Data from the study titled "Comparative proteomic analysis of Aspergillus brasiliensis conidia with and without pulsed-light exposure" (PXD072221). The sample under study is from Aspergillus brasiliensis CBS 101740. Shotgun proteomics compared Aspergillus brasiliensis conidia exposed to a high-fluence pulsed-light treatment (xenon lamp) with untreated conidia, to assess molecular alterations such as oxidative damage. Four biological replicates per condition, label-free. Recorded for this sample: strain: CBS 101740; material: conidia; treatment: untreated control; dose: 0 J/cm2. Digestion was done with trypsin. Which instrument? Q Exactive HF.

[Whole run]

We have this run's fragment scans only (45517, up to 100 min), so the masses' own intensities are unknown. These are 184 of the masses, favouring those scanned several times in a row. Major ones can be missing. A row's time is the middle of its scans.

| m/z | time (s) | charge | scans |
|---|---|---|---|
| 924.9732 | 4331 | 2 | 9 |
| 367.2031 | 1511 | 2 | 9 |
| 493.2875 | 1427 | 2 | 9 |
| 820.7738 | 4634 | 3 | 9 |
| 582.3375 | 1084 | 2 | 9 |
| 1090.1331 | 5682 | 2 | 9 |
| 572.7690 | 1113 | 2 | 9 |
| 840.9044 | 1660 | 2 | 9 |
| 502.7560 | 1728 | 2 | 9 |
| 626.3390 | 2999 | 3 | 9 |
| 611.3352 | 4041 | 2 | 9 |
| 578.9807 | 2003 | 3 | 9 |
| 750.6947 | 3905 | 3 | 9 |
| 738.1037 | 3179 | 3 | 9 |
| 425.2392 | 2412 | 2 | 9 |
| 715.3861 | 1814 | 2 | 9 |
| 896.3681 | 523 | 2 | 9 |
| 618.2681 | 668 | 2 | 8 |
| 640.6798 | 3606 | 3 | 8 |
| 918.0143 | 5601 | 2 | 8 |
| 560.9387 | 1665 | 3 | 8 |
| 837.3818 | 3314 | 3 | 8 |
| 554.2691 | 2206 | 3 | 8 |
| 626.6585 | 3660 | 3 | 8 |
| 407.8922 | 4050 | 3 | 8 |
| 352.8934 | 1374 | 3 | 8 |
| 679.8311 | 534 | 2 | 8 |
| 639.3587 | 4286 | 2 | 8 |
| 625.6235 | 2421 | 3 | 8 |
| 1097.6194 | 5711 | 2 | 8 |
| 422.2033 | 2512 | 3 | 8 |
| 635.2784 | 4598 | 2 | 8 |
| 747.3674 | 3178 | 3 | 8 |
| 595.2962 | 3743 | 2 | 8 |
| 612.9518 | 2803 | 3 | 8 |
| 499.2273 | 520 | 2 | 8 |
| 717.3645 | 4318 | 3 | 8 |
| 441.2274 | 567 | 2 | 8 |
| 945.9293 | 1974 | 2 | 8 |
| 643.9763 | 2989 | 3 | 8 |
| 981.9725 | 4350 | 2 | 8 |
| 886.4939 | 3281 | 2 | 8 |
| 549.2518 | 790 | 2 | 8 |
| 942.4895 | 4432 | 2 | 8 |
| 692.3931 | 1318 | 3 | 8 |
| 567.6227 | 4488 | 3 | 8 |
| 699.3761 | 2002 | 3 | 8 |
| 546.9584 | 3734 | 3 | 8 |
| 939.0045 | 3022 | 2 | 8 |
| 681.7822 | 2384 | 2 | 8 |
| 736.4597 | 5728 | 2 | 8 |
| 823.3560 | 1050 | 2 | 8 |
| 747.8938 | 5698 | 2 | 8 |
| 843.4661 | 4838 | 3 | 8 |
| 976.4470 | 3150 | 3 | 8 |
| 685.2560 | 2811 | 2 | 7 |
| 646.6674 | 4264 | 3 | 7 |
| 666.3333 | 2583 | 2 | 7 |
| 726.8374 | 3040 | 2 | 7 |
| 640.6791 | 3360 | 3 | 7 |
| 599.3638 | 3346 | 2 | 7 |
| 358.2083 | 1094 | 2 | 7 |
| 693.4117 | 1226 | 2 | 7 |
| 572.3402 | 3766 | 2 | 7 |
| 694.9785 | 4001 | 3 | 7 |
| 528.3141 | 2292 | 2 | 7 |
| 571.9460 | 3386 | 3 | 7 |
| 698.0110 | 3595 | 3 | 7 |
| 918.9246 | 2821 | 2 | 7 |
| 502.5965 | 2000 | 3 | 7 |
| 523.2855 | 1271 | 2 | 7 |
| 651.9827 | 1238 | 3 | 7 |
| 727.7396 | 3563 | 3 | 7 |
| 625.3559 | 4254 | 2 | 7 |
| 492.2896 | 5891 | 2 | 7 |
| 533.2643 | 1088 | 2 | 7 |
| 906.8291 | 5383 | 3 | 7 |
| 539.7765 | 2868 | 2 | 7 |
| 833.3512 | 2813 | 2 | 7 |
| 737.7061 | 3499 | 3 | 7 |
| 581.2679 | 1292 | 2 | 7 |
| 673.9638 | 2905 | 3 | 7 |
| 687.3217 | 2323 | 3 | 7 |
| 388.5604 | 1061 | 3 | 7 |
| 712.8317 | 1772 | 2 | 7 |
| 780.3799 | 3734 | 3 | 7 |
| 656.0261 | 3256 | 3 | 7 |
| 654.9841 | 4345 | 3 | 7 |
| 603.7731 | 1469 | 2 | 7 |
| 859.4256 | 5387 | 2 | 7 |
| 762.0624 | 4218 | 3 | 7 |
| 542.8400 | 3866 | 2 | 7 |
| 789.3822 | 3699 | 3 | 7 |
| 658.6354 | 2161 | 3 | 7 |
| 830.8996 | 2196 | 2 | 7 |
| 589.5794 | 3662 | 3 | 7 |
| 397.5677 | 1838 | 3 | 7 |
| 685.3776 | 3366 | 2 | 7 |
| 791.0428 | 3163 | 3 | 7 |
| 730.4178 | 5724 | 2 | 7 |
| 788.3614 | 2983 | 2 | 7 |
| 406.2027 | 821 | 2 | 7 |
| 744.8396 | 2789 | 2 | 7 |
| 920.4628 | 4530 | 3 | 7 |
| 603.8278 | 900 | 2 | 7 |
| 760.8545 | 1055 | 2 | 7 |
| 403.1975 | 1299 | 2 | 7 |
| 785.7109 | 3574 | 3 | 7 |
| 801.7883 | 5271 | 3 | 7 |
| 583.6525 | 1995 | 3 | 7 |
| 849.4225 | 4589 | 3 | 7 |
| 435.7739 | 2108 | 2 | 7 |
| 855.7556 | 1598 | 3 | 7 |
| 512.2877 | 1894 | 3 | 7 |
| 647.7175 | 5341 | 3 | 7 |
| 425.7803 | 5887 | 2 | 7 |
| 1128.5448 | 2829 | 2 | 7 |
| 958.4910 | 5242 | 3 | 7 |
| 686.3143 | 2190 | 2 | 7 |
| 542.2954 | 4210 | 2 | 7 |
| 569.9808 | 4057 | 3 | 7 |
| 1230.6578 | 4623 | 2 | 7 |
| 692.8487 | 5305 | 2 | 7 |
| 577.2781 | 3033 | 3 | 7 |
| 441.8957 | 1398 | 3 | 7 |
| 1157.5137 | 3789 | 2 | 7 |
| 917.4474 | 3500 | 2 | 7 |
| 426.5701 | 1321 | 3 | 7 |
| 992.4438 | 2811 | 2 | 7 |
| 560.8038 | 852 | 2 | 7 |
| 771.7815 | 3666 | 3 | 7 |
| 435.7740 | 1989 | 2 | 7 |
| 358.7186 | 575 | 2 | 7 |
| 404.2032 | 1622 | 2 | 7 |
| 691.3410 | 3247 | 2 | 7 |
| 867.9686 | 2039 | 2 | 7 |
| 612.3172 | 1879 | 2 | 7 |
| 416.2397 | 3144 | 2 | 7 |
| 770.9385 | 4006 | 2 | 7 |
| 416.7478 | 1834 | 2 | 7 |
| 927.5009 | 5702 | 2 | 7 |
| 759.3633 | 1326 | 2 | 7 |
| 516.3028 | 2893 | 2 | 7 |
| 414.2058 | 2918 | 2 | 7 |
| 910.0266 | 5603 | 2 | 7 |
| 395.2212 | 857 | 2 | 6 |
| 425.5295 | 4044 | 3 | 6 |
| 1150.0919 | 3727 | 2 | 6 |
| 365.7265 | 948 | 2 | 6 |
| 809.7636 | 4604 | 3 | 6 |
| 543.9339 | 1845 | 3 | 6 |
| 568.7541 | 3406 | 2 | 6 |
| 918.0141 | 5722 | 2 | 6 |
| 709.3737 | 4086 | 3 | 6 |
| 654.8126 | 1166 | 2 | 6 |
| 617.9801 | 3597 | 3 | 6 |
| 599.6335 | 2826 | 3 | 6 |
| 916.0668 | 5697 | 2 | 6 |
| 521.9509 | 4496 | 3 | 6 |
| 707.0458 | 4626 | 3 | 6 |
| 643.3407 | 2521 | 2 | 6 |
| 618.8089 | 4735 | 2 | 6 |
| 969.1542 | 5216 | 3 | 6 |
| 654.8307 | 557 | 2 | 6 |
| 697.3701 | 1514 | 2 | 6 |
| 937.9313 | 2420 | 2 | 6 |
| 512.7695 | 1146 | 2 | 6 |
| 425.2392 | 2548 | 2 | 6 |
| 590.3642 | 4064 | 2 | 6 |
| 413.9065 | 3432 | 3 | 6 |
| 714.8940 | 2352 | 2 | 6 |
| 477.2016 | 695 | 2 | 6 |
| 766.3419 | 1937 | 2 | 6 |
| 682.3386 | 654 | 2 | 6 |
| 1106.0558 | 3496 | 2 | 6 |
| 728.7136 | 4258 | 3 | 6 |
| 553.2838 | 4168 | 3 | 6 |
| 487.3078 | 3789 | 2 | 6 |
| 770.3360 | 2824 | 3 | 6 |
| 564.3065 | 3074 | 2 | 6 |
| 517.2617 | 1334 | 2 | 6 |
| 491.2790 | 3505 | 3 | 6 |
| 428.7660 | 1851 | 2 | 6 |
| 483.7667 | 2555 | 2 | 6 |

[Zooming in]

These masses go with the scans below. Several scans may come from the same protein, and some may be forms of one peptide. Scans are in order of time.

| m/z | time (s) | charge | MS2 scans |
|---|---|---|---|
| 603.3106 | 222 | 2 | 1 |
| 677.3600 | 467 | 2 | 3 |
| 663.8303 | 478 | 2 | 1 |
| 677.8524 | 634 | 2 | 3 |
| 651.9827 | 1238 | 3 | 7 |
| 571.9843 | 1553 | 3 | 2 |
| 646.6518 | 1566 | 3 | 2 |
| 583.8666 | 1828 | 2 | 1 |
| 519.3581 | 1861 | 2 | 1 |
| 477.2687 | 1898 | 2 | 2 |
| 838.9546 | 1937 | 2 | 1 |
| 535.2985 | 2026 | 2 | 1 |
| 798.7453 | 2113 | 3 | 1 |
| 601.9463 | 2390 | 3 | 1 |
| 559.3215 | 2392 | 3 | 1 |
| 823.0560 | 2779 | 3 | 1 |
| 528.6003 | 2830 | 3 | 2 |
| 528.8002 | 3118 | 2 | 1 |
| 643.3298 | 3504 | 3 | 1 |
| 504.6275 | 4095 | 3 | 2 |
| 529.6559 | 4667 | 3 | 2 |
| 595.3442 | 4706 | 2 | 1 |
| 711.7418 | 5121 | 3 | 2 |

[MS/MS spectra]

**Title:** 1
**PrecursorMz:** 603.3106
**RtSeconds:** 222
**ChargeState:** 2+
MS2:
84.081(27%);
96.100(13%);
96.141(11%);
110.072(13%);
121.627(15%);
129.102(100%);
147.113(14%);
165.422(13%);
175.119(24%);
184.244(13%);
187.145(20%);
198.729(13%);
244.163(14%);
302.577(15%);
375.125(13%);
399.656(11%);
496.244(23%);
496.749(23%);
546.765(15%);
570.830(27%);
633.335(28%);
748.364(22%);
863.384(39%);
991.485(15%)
ID: LTKDDGTSNVR [confident]
Assigned peaks: 175.119 (y1+), 633.335 (y6+), 748.364 (y7+), 863.384 (y8+), 991.485 (y9+), 496.244 (y9++), 546.765 (y10++), 187.145 (a2+), 84.081 (immonium K-NH3), 496.749 (y9++ M+1)

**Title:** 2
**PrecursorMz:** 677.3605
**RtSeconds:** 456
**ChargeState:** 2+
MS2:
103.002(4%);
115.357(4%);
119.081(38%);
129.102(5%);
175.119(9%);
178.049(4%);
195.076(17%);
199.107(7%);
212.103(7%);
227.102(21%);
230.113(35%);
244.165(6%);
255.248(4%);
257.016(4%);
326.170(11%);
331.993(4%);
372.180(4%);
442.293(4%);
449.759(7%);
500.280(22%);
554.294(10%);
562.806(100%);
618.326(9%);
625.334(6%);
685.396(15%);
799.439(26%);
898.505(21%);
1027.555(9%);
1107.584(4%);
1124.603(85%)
ID: TQPEVNGKPVER [confident]
Assigned peaks: 175.119 (y1+), 500.280 (y4+), 685.396 (y6+), 799.439 (y7+), 898.505 (y8+), 449.759 (y8++), 1027.555 (y9+), 1124.603 (y10+), 562.806 (y10++), 230.113 (b2+), 1107.584 (y10-NH3+), 554.294 (y10-NH3++), 618.326 (y11-NH3++), 212.103 (b2-H2O+), 199.107 (int PE-CO), 227.102 (int PE), 326.170 (int PEV), 625.334 (int PEVNGK)

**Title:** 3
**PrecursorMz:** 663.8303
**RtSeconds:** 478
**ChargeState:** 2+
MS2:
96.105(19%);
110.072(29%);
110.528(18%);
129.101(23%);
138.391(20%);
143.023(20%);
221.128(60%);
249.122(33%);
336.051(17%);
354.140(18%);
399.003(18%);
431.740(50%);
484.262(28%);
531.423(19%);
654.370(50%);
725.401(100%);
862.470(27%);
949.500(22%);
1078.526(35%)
ID: TFESHAGIAHTR [confident]
Assigned peaks: 484.262 (y4+), 654.370 (y6+), 725.401 (y7+), 862.470 (y8+), 431.740 (y8++), 949.500 (y9+), 1078.526 (y10+), 249.122 (b2+), 221.128 (a2+), 354.140 (int ESH), 110.072 (immonium H)

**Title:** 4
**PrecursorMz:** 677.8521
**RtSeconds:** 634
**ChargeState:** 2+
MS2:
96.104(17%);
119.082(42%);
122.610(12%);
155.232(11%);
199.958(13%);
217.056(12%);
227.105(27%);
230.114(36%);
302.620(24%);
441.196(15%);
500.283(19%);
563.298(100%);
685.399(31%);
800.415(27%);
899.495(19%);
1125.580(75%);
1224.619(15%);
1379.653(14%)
Compared with scan 2, the neutral mass is about 0.98 Da heavier. Shared peaks include that scan's b2+, y4+ and y6+. Moved by the same mass, divided by the ion's charge: scan 2's y8+ to 899.495, y10+ to 1125.580, y10++ to 563.298.
ID: TQPEVN[Deamidated]GKPVER [fairly confident]
Assigned peaks: 500.283 (y4+), 685.399 (y6+), 899.495 (y8+), 1125.580 (y10+), 563.298 (y10++), 230.114 (b2+), 227.105 (int PE), 441.196 (int PEVN[Deamidated])

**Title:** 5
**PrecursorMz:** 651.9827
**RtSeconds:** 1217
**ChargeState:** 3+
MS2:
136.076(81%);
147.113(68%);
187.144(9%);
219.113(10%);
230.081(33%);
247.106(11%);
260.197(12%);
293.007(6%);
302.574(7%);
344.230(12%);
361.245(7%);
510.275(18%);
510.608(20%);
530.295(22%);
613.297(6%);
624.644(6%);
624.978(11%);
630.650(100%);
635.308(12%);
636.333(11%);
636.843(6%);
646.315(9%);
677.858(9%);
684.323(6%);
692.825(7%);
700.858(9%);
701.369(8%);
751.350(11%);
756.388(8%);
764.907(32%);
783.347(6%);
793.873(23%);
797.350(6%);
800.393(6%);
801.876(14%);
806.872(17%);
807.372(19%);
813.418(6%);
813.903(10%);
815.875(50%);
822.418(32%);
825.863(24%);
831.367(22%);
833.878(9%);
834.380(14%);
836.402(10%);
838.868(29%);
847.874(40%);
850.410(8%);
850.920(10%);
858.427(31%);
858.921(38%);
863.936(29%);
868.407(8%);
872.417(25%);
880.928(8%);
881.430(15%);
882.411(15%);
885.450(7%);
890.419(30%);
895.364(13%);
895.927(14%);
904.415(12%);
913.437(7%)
ID: YM[Oxidation]DTRPDEQDRGITIK [confident]
Assigned peaks: 147.113 (y1+), 260.197 (y2+), 361.245 (y3+), 344.230 (y6++), 530.295 (y9++), 636.333 (y11++), 764.907 (y13++), 510.275 (y13+++), 822.418 (y14++), 895.364 (b7+), 797.350 (b13++), 847.874 (b14++), 904.415 (b15++), 756.388 (y13-NH3++), 813.418 (y14-H2O++), 813.903 (y14-NH3++), 247.106 (b2-CH4SO+), 831.367 (b7-CH4SO+), 838.868 (b14-H2O++), 630.650 (prec-CH4SO+++), 136.076 (immonium Y), 510.608 (y13+++ M+1)

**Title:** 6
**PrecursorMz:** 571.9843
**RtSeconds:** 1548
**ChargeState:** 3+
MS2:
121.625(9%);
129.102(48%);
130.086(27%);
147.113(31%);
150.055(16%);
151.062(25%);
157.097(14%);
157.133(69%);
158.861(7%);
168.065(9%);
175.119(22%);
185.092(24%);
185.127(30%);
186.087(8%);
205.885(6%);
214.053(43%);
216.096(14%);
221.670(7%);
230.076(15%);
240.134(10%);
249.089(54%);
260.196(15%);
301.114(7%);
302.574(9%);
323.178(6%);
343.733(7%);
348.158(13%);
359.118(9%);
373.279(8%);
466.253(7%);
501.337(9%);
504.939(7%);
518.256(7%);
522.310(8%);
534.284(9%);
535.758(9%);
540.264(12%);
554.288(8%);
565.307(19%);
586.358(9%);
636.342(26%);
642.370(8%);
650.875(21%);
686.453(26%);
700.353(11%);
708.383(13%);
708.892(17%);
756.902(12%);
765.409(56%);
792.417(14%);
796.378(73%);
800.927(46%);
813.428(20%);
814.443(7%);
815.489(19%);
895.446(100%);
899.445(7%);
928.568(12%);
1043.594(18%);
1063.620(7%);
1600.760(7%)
ID: LANDEKDLEGKQLLK [confident]
Assigned peaks: 147.113 (y1+), 260.196 (y2+), 373.279 (y3+), 501.337 (y4+), 686.453 (y6+), 343.733 (y6++), 815.489 (y7+), 928.568 (y8+), 1043.594 (y9+), 522.310 (y9++), 586.358 (y10++), 650.875 (y11++), 708.383 (y12++), 765.409 (y13++), 800.927 (y14++), 534.284 (y14+++), 185.127 (b2+), 899.445 (b8+), 129.102 (y1-H2O+), 130.086 (y1-NH3+), 756.902 (y13-NH3++), 792.417 (y14-NH3++), 157.133 (a2+), 301.114 (int AND), 359.118 (int NDE)

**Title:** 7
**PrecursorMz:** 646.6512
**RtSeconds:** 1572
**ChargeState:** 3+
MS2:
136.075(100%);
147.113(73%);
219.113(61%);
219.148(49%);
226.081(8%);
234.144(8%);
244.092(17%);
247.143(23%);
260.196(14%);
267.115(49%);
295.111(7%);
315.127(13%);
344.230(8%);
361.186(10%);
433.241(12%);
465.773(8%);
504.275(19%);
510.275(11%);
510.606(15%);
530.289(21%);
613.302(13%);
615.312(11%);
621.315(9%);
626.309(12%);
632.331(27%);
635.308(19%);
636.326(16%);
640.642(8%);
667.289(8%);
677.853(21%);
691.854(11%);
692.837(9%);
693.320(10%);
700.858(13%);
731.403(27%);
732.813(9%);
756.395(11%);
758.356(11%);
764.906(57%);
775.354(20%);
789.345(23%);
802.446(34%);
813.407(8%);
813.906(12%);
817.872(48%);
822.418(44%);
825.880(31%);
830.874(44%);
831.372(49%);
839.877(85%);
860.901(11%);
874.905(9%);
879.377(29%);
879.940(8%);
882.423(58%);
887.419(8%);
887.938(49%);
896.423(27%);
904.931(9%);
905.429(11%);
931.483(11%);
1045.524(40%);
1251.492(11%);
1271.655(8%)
Relative to scan 5, the neutral mass is about 15.99 Da lighter. The peaks in common include that scan's y1+, y2+, y6++, y9++, y11++, y13++, y13+++ and y14++. Moved by the same mass, divided by the ion's charge: that scan's b7+ to 879.377, b13++ to 789.345, b14++ to 839.877, b15++ to 896.423.
ID: YMDTRPDEQDRGITIK [confident]
Assigned peaks: 147.113 (y1+), 260.196 (y2+), 344.230 (y6++), 465.773 (y8++), 530.289 (y9++), 1271.655 (y11+), 636.326 (y11++), 764.906 (y13++), 510.275 (y13+++), 822.418 (y14++), 887.938 (y15++), 295.111 (b2+), 667.289 (b5+), 879.377 (b7+), 1251.492 (b10+), 732.813 (b12++), 789.345 (b13++), 839.877 (b14++), 896.423 (b15++), 756.395 (y13-NH3++), 813.407 (y14-H2O++), 813.906 (y14-NH3++), 830.874 (b14-H2O++), 831.372 (b14-NH3++), 887.419 (b15-H2O++), 267.115 (a2+), 640.642 (prec-H2O+++), 244.092 (int QD), 136.075 (immonium Y), 510.606 (y13+++ M+1)

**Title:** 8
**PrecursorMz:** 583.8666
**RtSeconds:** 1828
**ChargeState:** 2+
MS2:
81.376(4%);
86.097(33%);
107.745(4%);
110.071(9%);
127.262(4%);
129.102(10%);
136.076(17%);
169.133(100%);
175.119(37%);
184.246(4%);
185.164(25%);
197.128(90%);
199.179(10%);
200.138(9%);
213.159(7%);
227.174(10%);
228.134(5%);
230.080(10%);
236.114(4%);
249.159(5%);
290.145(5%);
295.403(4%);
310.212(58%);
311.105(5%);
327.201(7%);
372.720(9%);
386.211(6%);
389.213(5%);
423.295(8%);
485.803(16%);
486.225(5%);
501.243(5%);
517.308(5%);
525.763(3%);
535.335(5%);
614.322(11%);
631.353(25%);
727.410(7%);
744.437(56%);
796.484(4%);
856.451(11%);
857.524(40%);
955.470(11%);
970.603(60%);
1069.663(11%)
ID: PVLIINKVDR [confident]
Assigned peaks: 175.119 (y1+), 290.145 (y2+), 389.213 (y3+), 517.308 (y4+), 631.353 (y5+), 744.437 (y6+), 372.720 (y6++), 857.524 (y7+), 970.603 (y8+), 485.803 (y8++), 1069.663 (y9+), 535.335 (y9++), 197.128 (b2+), 310.212 (b3+), 423.295 (b4+), 614.322 (y5-NH3+), 727.410 (y6-NH3+), 169.133 (a2+), 185.164 (int VL-CO), 199.179 (int LI-CO), 200.138 (int IN-CO), 213.159 (int VL), 227.174 (int LI), 228.134 (int IN), 86.097 (immonium L/I)

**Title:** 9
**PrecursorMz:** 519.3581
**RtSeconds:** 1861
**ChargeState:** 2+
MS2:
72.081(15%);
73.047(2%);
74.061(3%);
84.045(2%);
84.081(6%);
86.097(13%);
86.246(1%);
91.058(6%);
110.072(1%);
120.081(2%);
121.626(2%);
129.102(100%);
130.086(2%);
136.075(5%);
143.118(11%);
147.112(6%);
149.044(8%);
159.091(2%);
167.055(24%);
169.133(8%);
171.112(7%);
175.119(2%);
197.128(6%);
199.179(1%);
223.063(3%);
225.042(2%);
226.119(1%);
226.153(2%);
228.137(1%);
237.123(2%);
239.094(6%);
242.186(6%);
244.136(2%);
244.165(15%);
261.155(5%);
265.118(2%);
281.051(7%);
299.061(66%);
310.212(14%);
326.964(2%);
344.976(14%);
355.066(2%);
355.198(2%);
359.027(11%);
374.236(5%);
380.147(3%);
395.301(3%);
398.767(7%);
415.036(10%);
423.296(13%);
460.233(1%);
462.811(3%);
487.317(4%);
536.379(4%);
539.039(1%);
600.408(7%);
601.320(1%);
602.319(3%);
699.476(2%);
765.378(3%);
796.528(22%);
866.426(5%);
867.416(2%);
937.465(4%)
ID: IKPVLIINK [confident]
Assigned peaks: 147.112 (y1+), 261.155 (y2+), 374.236 (y3+), 487.317 (y4+), 244.165 (y4++), 600.408 (y5+), 699.476 (y6+), 796.528 (y7+), 398.767 (y7++), 462.811 (y8++), 242.186 (b2+), 129.102 (y1-H2O+), 130.086 (y1-NH3+), 310.212 (int PVL), 423.296 (int PVLI), 536.379 (int PVLII), 72.081 (immonium V), 84.081 (immonium K-NH3), 86.097 (immonium L/I)

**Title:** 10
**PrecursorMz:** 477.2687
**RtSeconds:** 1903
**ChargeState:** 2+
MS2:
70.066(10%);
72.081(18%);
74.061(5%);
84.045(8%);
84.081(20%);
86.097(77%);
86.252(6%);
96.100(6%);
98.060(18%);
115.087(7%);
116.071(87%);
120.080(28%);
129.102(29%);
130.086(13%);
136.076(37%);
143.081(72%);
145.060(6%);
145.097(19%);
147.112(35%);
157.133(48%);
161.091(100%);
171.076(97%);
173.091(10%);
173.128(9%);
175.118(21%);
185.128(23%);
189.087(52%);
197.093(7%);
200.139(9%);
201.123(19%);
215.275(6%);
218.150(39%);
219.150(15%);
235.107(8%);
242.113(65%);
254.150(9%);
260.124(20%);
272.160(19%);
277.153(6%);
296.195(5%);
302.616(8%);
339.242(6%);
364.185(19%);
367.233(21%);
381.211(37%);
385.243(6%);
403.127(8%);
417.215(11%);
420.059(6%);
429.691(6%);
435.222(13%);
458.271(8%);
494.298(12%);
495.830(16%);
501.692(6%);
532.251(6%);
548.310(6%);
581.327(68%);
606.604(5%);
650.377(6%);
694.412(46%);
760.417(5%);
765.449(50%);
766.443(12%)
ID: STAISLYAK [confident]
Assigned peaks: 147.112 (y1+), 218.150 (y2+), 381.211 (y3+), 494.298 (y4+), 581.327 (y5+), 694.412 (y6+), 765.449 (y7+), 189.087 (b2+), 260.124 (b3+), 129.102 (y1-H2O+), 130.086 (y1-NH3+), 200.139 (y2-H2O+), 201.123 (y2-NH3+), 364.185 (y3-NH3+), 171.076 (b2-H2O+), 242.113 (b3-H2O+), 161.091 (a2+), 145.097 (int TA-CO), 157.133 (int AI-CO), 173.091 (int TA), 185.128 (int AI), 235.107 (int YA), 254.150 (int AIS-H2O), 272.160 (int AIS), 277.153 (int LY), 385.243 (int AISL), 435.222 (int SLYA), 74.061 (immonium T), 84.081 (immonium K-NH3), 86.097 (immonium L/I), 136.076 (immonium Y)

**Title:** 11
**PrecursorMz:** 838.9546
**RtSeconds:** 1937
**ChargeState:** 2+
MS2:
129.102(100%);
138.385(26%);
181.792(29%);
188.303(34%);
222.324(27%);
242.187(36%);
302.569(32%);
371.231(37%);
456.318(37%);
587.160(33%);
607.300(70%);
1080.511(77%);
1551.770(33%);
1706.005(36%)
ID: LKELIEESKPDFTK [fairly confident]
Assigned peaks: 607.300 (y5+), 1080.511 (y9+), 242.187 (b2+), 371.231 (b3+), 129.102 (y1-H2O+)

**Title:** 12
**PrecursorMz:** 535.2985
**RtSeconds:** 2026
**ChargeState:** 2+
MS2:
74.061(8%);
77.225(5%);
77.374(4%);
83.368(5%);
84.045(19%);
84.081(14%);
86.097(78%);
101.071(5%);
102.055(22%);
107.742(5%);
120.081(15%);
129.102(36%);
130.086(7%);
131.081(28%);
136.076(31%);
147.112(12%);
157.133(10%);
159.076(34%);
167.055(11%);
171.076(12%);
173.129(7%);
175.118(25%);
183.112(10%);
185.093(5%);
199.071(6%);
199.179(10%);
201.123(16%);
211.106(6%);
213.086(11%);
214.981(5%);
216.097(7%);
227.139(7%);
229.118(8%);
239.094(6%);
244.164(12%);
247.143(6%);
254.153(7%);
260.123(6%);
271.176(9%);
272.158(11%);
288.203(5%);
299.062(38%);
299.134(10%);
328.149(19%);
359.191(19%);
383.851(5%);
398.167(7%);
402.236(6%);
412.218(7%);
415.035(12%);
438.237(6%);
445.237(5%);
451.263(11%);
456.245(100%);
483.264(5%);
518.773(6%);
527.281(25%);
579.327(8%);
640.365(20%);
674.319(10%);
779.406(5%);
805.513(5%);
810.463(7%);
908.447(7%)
ID: SATGLLAPPDK [confident]
Assigned peaks: 147.112 (y1+), 359.191 (y3+), 456.245 (y4+), 527.281 (y5+), 640.365 (y6+), 810.463 (y8+), 159.076 (b2+), 260.123 (b3+), 129.102 (y1-H2O+), 130.086 (y1-NH3+), 438.237 (y4-H2O+), 483.264 (y10-NH3++), 299.134 (b4-H2O+), 412.218 (b5-H2O+), 131.081 (a2+), 185.093 (int PD-CO), 213.086 (int PD), 272.158 (int TGL), 74.061 (immonium T), 84.081 (immonium K-NH3), 86.097 (immonium L/I)
Another precursor seems to contribute: ESSTYKEAEQYIR/3 at m/z 535.26, with 175.118 (y1+), 288.203 (y2+), 451.263 (y3+), 579.327 (y4+), 779.406 (y6+), 908.447 (y7+)

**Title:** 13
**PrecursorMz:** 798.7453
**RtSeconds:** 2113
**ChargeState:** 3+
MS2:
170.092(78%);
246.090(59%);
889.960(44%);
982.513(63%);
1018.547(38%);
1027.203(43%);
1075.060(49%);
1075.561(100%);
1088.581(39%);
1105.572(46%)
ID: NMSVIAHVDHGKSTLSDSLVQR [tentative]
Assigned peaks: 1018.547 (y9+), 1105.572 (y10+), 889.960 (y16++), 1075.060 (y20++), 246.090 (b2+), 1075.561 (y20++ M+1)

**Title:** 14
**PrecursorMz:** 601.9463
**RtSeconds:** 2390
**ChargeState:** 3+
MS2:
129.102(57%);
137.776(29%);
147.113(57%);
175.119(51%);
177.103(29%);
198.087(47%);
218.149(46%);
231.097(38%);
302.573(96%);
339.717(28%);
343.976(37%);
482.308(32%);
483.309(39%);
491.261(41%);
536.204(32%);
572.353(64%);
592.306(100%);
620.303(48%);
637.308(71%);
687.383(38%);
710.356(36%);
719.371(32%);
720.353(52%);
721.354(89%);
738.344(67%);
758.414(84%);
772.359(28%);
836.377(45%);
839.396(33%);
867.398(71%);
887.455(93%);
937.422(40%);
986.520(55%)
ID: GFRFETETDTEC[Carbamidomethyl]IAK [confident]
Assigned peaks: 147.113 (y1+), 218.149 (y2+), 491.261 (y4+), 620.303 (y5+), 721.354 (y6+), 836.377 (y7+), 937.422 (y8+), 637.308 (b5+), 738.344 (b6+), 867.398 (b7+), 129.102 (y1-H2O+), 720.353 (b6-H2O+), 177.103 (a2+), 710.356 (a6+), 839.396 (a7+)

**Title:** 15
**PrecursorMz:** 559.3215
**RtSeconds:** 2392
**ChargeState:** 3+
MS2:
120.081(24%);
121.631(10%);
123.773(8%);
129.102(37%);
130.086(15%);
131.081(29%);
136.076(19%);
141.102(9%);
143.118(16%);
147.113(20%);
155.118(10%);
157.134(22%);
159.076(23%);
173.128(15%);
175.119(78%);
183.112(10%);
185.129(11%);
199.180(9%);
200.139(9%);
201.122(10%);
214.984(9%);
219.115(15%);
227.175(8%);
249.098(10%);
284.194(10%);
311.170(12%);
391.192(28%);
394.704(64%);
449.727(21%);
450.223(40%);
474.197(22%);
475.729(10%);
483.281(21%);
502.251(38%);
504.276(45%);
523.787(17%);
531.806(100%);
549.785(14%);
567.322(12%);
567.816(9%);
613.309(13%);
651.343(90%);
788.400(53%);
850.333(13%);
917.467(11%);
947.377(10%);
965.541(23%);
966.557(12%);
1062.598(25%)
Relative to scan 12, the neutral mass is about 606.36 Da heavier. Shared peaks include that scan's b2+. Shifted by that mass: scan 12's y3+ to 965.541 (y8+ here), y4+ to 1062.598 (y9+ here).
ID: SATGLLAPPDKSLLHR [fairly confident]
Assigned peaks: 175.119 (y1+), 965.541 (y8+), 483.281 (y8++), 1062.598 (y9+), 531.806 (y9++), 567.322 (y10++), 159.076 (b2+), 131.081 (a2+), 284.194 (int GLL)

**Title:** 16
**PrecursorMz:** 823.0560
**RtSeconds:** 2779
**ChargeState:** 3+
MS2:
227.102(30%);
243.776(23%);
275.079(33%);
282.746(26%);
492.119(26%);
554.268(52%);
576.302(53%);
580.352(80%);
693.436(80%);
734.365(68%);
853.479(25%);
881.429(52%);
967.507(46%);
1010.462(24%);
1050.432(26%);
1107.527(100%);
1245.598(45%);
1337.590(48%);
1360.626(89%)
ID: GGRPIVIC[Carbamidomethyl]NYDDPEFSAAQTEK [confident]
Assigned peaks: 576.302 (y5+), 734.365 (y7+), 881.429 (y8+), 1010.462 (y9+), 1107.527 (y10+), 554.268 (y10++), 1337.590 (y12+), 580.352 (b6+), 693.436 (b7+), 853.479 (b8+), 967.507 (b9+), 1245.598 (b11+), 1360.626 (b12+), 227.102 (int PE), 275.079 (int C[Carbamidomethyl]N)

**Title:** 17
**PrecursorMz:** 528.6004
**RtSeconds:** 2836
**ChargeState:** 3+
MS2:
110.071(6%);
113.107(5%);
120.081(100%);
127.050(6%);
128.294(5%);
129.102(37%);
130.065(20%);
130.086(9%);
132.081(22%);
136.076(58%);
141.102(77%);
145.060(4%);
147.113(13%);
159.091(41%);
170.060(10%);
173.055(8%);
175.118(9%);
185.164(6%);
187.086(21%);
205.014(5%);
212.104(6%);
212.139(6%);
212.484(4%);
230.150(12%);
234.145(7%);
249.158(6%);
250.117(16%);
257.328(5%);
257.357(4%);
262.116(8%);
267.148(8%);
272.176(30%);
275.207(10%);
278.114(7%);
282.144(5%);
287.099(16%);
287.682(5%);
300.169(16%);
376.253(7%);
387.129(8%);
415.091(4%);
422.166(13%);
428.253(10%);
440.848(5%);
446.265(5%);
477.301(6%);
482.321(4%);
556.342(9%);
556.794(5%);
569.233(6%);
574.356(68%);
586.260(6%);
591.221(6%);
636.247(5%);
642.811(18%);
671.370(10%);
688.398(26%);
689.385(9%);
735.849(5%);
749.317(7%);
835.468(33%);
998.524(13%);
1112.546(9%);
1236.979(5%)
ID: none found

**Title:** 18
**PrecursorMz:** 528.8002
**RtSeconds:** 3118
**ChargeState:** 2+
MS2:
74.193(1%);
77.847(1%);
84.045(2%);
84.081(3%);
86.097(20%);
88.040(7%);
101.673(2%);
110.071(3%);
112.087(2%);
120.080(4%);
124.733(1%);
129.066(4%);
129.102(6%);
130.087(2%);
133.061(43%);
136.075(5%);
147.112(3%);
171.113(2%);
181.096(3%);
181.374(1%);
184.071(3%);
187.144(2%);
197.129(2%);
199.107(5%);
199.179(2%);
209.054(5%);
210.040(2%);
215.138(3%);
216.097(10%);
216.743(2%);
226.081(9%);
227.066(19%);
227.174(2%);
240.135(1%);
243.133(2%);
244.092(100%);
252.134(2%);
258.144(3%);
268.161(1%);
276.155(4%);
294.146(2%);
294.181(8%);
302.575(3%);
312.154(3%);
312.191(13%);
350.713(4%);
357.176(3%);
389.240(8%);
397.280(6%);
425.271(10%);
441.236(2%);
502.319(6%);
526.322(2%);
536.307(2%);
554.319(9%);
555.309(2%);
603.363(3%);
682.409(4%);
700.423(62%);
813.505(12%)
ID: DQIPTLLEK [confident]
Assigned peaks: 147.112 (y1+), 276.155 (y2+), 389.240 (y3+), 502.319 (y4+), 700.423 (y6+), 350.713 (y6++), 813.505 (y7+), 244.092 (b2+), 357.176 (b3+), 129.102 (y1-H2O+), 130.087 (y1-NH3+), 258.144 (y2-H2O+), 682.409 (y6-H2O+), 226.081 (b2-H2O+), 227.066 (b2-NH3+), 88.040 (a1+), 216.097 (a2+), 171.113 (int PT-CO), 181.096 (int PT-H2O), 187.144 (int TL-CO), 197.129 (int TL-H2O), 199.107 (int PT), 199.179 (int LL-CO), 215.138 (int TL), 227.174 (int LL), 243.133 (int LE), 294.181 (int IPT-H2O), 312.191 (int IPT), 554.319 (int PTLLE), 84.045 (immonium E-H2O), 84.081 (immonium K-NH3), 86.097 (immonium L/I)

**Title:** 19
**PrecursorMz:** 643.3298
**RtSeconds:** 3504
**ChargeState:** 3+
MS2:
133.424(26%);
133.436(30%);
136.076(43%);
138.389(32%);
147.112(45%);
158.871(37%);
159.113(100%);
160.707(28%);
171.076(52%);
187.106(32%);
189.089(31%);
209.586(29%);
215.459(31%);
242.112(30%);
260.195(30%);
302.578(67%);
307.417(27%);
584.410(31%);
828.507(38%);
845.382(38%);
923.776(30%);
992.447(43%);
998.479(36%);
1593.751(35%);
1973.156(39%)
ID: STAISLYAKFPDEEDLK via the M+1 peak [fairly confident]
Assigned peaks: 147.112 (y1+), 260.195 (y2+), 845.382 (y7+), 992.447 (y8+), 189.089 (b2+), 171.076 (b2-H2O+), 242.112 (b3-H2O+), 136.076 (immonium Y)

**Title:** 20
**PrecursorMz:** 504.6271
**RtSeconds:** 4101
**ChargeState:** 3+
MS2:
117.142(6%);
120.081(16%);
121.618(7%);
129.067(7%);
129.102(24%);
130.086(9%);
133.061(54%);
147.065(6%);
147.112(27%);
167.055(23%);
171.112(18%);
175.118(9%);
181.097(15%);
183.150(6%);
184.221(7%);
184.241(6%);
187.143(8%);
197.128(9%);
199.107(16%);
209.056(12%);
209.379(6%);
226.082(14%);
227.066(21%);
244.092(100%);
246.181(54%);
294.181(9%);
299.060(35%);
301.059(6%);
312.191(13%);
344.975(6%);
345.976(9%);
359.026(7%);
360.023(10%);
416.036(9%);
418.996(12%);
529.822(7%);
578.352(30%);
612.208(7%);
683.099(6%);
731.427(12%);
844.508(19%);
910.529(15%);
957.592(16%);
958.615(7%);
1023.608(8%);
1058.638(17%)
Relative to scan 18, this peptide measures about 455.27 Da heavier. Shared peaks include that scan's b2+ and y1+. Moved by the same mass, divided by the ion's charge: scan 18's y2+ to 731.427 (y6+ here), y3+ to 844.508 (y7+ here), y4+ to 957.592 (y8+ here), y6++ to 578.352 (y10++ here).
ID: DQIPTLLEKLDVK [confident]
Assigned peaks: 147.112 (y1+), 246.181 (y2+), 731.427 (y6+), 844.508 (y7+), 957.592 (y8+), 1058.638 (y9+), 529.822 (y9++), 578.352 (y10++), 244.092 (b2+), 129.102 (y1-H2O+), 130.086 (y1-NH3+), 226.082 (b2-H2O+), 227.066 (b2-NH3+), 171.112 (int PT-CO), 181.097 (int PT-H2O), 199.107 (int PT), 294.181 (int IPT-H2O), 312.191 (int IPT)

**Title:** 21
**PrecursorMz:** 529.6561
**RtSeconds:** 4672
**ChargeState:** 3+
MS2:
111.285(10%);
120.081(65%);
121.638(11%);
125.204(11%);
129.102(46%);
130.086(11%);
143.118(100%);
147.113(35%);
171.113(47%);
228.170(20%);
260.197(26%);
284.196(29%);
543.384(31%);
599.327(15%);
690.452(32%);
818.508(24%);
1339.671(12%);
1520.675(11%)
ID: AVVKELEGAFGLLIK [fairly confident]
Assigned peaks: 147.113 (y1+), 260.197 (y2+), 543.384 (y5+), 690.452 (y6+), 818.508 (y8+), 171.113 (b2+), 129.102 (y1-H2O+), 130.086 (y1-NH3+), 599.327 (b12-NH3++), 143.118 (a2+), 228.170 (int VK), 284.196 (int GLL), 120.081 (immonium F)

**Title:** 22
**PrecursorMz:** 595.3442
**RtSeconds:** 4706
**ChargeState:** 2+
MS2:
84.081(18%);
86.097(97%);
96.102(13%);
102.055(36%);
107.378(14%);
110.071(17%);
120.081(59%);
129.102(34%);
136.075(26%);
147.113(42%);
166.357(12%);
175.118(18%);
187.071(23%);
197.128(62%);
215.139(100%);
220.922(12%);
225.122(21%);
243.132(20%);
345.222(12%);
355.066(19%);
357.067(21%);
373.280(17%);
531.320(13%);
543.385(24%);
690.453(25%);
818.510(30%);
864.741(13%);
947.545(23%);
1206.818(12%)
Relative to scan 21, this peptide measures about 397.27 Da lighter. The peaks in common include that scan's y1+, y5+, y6+ and y8+.
ID: ELEGAFGLLIK [confident]
Assigned peaks: 147.113 (y1+), 373.280 (y3+), 543.385 (y5+), 690.453 (y6+), 818.510 (y8+), 947.545 (y9+), 243.132 (b2+), 129.102 (y1-H2O+), 225.122 (b2-H2O+), 102.055 (a1+), 215.139 (a2+), 187.071 (int EG), 84.081 (immonium K-NH3), 86.097 (immonium L/I), 120.081 (immonium F)

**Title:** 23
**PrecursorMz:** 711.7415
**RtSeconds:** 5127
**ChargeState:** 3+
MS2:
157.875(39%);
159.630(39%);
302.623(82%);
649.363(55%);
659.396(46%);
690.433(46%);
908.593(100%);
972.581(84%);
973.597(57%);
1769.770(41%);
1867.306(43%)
ID: HGVLALVDENLPIIM[Oxidation]ILTR [tentative]
Assigned peaks: 649.363 (y5+), 972.581 (y8+), 690.433 (b7+), 908.593 (y8-CH4SO+)

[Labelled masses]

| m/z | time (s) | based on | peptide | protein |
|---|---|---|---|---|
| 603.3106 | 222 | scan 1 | LTKDDGTSNVR | glutamine--fructose-6-phosphate transaminase (isomerizing) (A0A1L9UGQ4) |
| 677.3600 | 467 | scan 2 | TQPEVNGKPVER | Elongation factor 2 (A0A1L9UWY7) |
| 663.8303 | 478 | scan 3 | TFESHAGIAHTR | glutamine--fructose-6-phosphate transaminase (isomerizing) (A0A1L9UGQ4) |
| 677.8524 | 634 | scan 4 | TQPEVN[Deamidated]GKPVER | Elongation factor 2 (A0A1L9UWY7) |
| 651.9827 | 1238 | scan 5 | YM[Oxidation]DTRPDEQDRGITIK | Elongation factor 2 (A0A1L9UWY7) |
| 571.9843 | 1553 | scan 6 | LANDEKDLEGKQLLK | Elongation factor 2 (A0A1L9UWY7) |
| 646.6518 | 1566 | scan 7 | YMDTRPDEQDRGITIK | Elongation factor 2 (A0A1L9UWY7) |
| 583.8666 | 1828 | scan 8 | PVLIINKVDR | Elongation factor 2 (A0A1L9UWY7) |
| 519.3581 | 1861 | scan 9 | IKPVLIINK | Elongation factor 2 (A0A1L9UWY7) |
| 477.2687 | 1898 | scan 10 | STAISLYAK | Elongation factor 2 (A0A1L9UWY7) |
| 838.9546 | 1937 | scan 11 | LKELIEESKPDFTK | glutamine--fructose-6-phosphate transaminase (isomerizing) (A0A1L9UGQ4) |
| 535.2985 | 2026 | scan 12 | SATGLLAPPDK | glutamine--fructose-6-phosphate transaminase (isomerizing) (A0A1L9UGQ4) |
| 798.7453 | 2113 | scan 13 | NMSVIAHVDHGKSTLSDSLVQR (uncertain) | Elongation factor 2 (A0A1L9UWY7), if the peptide is right |
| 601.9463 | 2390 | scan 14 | GFRFETETDTEC[Carbamidomethyl]IAK | glutamine--fructose-6-phosphate transaminase (isomerizing) (A0A1L9UGQ4) |
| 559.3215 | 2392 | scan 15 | SATGLLAPPDKSLLHR | glutamine--fructose-6-phosphate transaminase (isomerizing) (A0A1L9UGQ4) |
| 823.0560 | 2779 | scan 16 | GGRPIVIC[Carbamidomethyl]NYDDPEFSAAQTEK | glutamine--fructose-6-phosphate transaminase (isomerizing) (A0A1L9UGQ4) |
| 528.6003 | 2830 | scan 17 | unassigned | - |
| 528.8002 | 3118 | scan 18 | DQIPTLLEK | Elongation factor 2 (A0A1L9UWY7) |
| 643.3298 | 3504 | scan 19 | STAISLYAKFPDEEDLK via the M+1 peak | Elongation factor 2 (A0A1L9UWY7) |
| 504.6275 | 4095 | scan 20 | DQIPTLLEKLDVK | Elongation factor 2 (A0A1L9UWY7) |
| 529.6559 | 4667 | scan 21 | AVVKELEGAFGLLIK | glutamine--fructose-6-phosphate transaminase (isomerizing) (A0A1L9UGQ4) |
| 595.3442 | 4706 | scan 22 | ELEGAFGLLIK | glutamine--fructose-6-phosphate transaminase (isomerizing) (A0A1L9UGQ4) |
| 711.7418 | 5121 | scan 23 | HGVLALVDENLPIIM[Oxidation]ILTR (uncertain) | glutamine--fructose-6-phosphate transaminase (isomerizing) (A0A1L9UGQ4), if the peptide is right |

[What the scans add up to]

- Scans 1, 3, 11, 12, 14, 15, 16, 21 and 22: 9 peptides of glutamine--fructose-6-phosphate transaminase (isomerizing) (ASPBRDRAFT_208488, A0A1L9UGQ4). These scans cover residues 62-87, 132-146, 166-180, 236-251, 306-316 and 626-647 of its 694 residues. Scan 23 may belong here too.
- Scans 2, 4, 5, 6, 7, 8, 9, 10, 18, 19 and 20: 9 peptides of Elongation factor 2 (ASPBRDRAFT_400991, A0A1L9UWY7). These scans cover residues 44-76, 140-151, 249-260 and 283-310 of its 832 residues. Scan 13 may belong here too.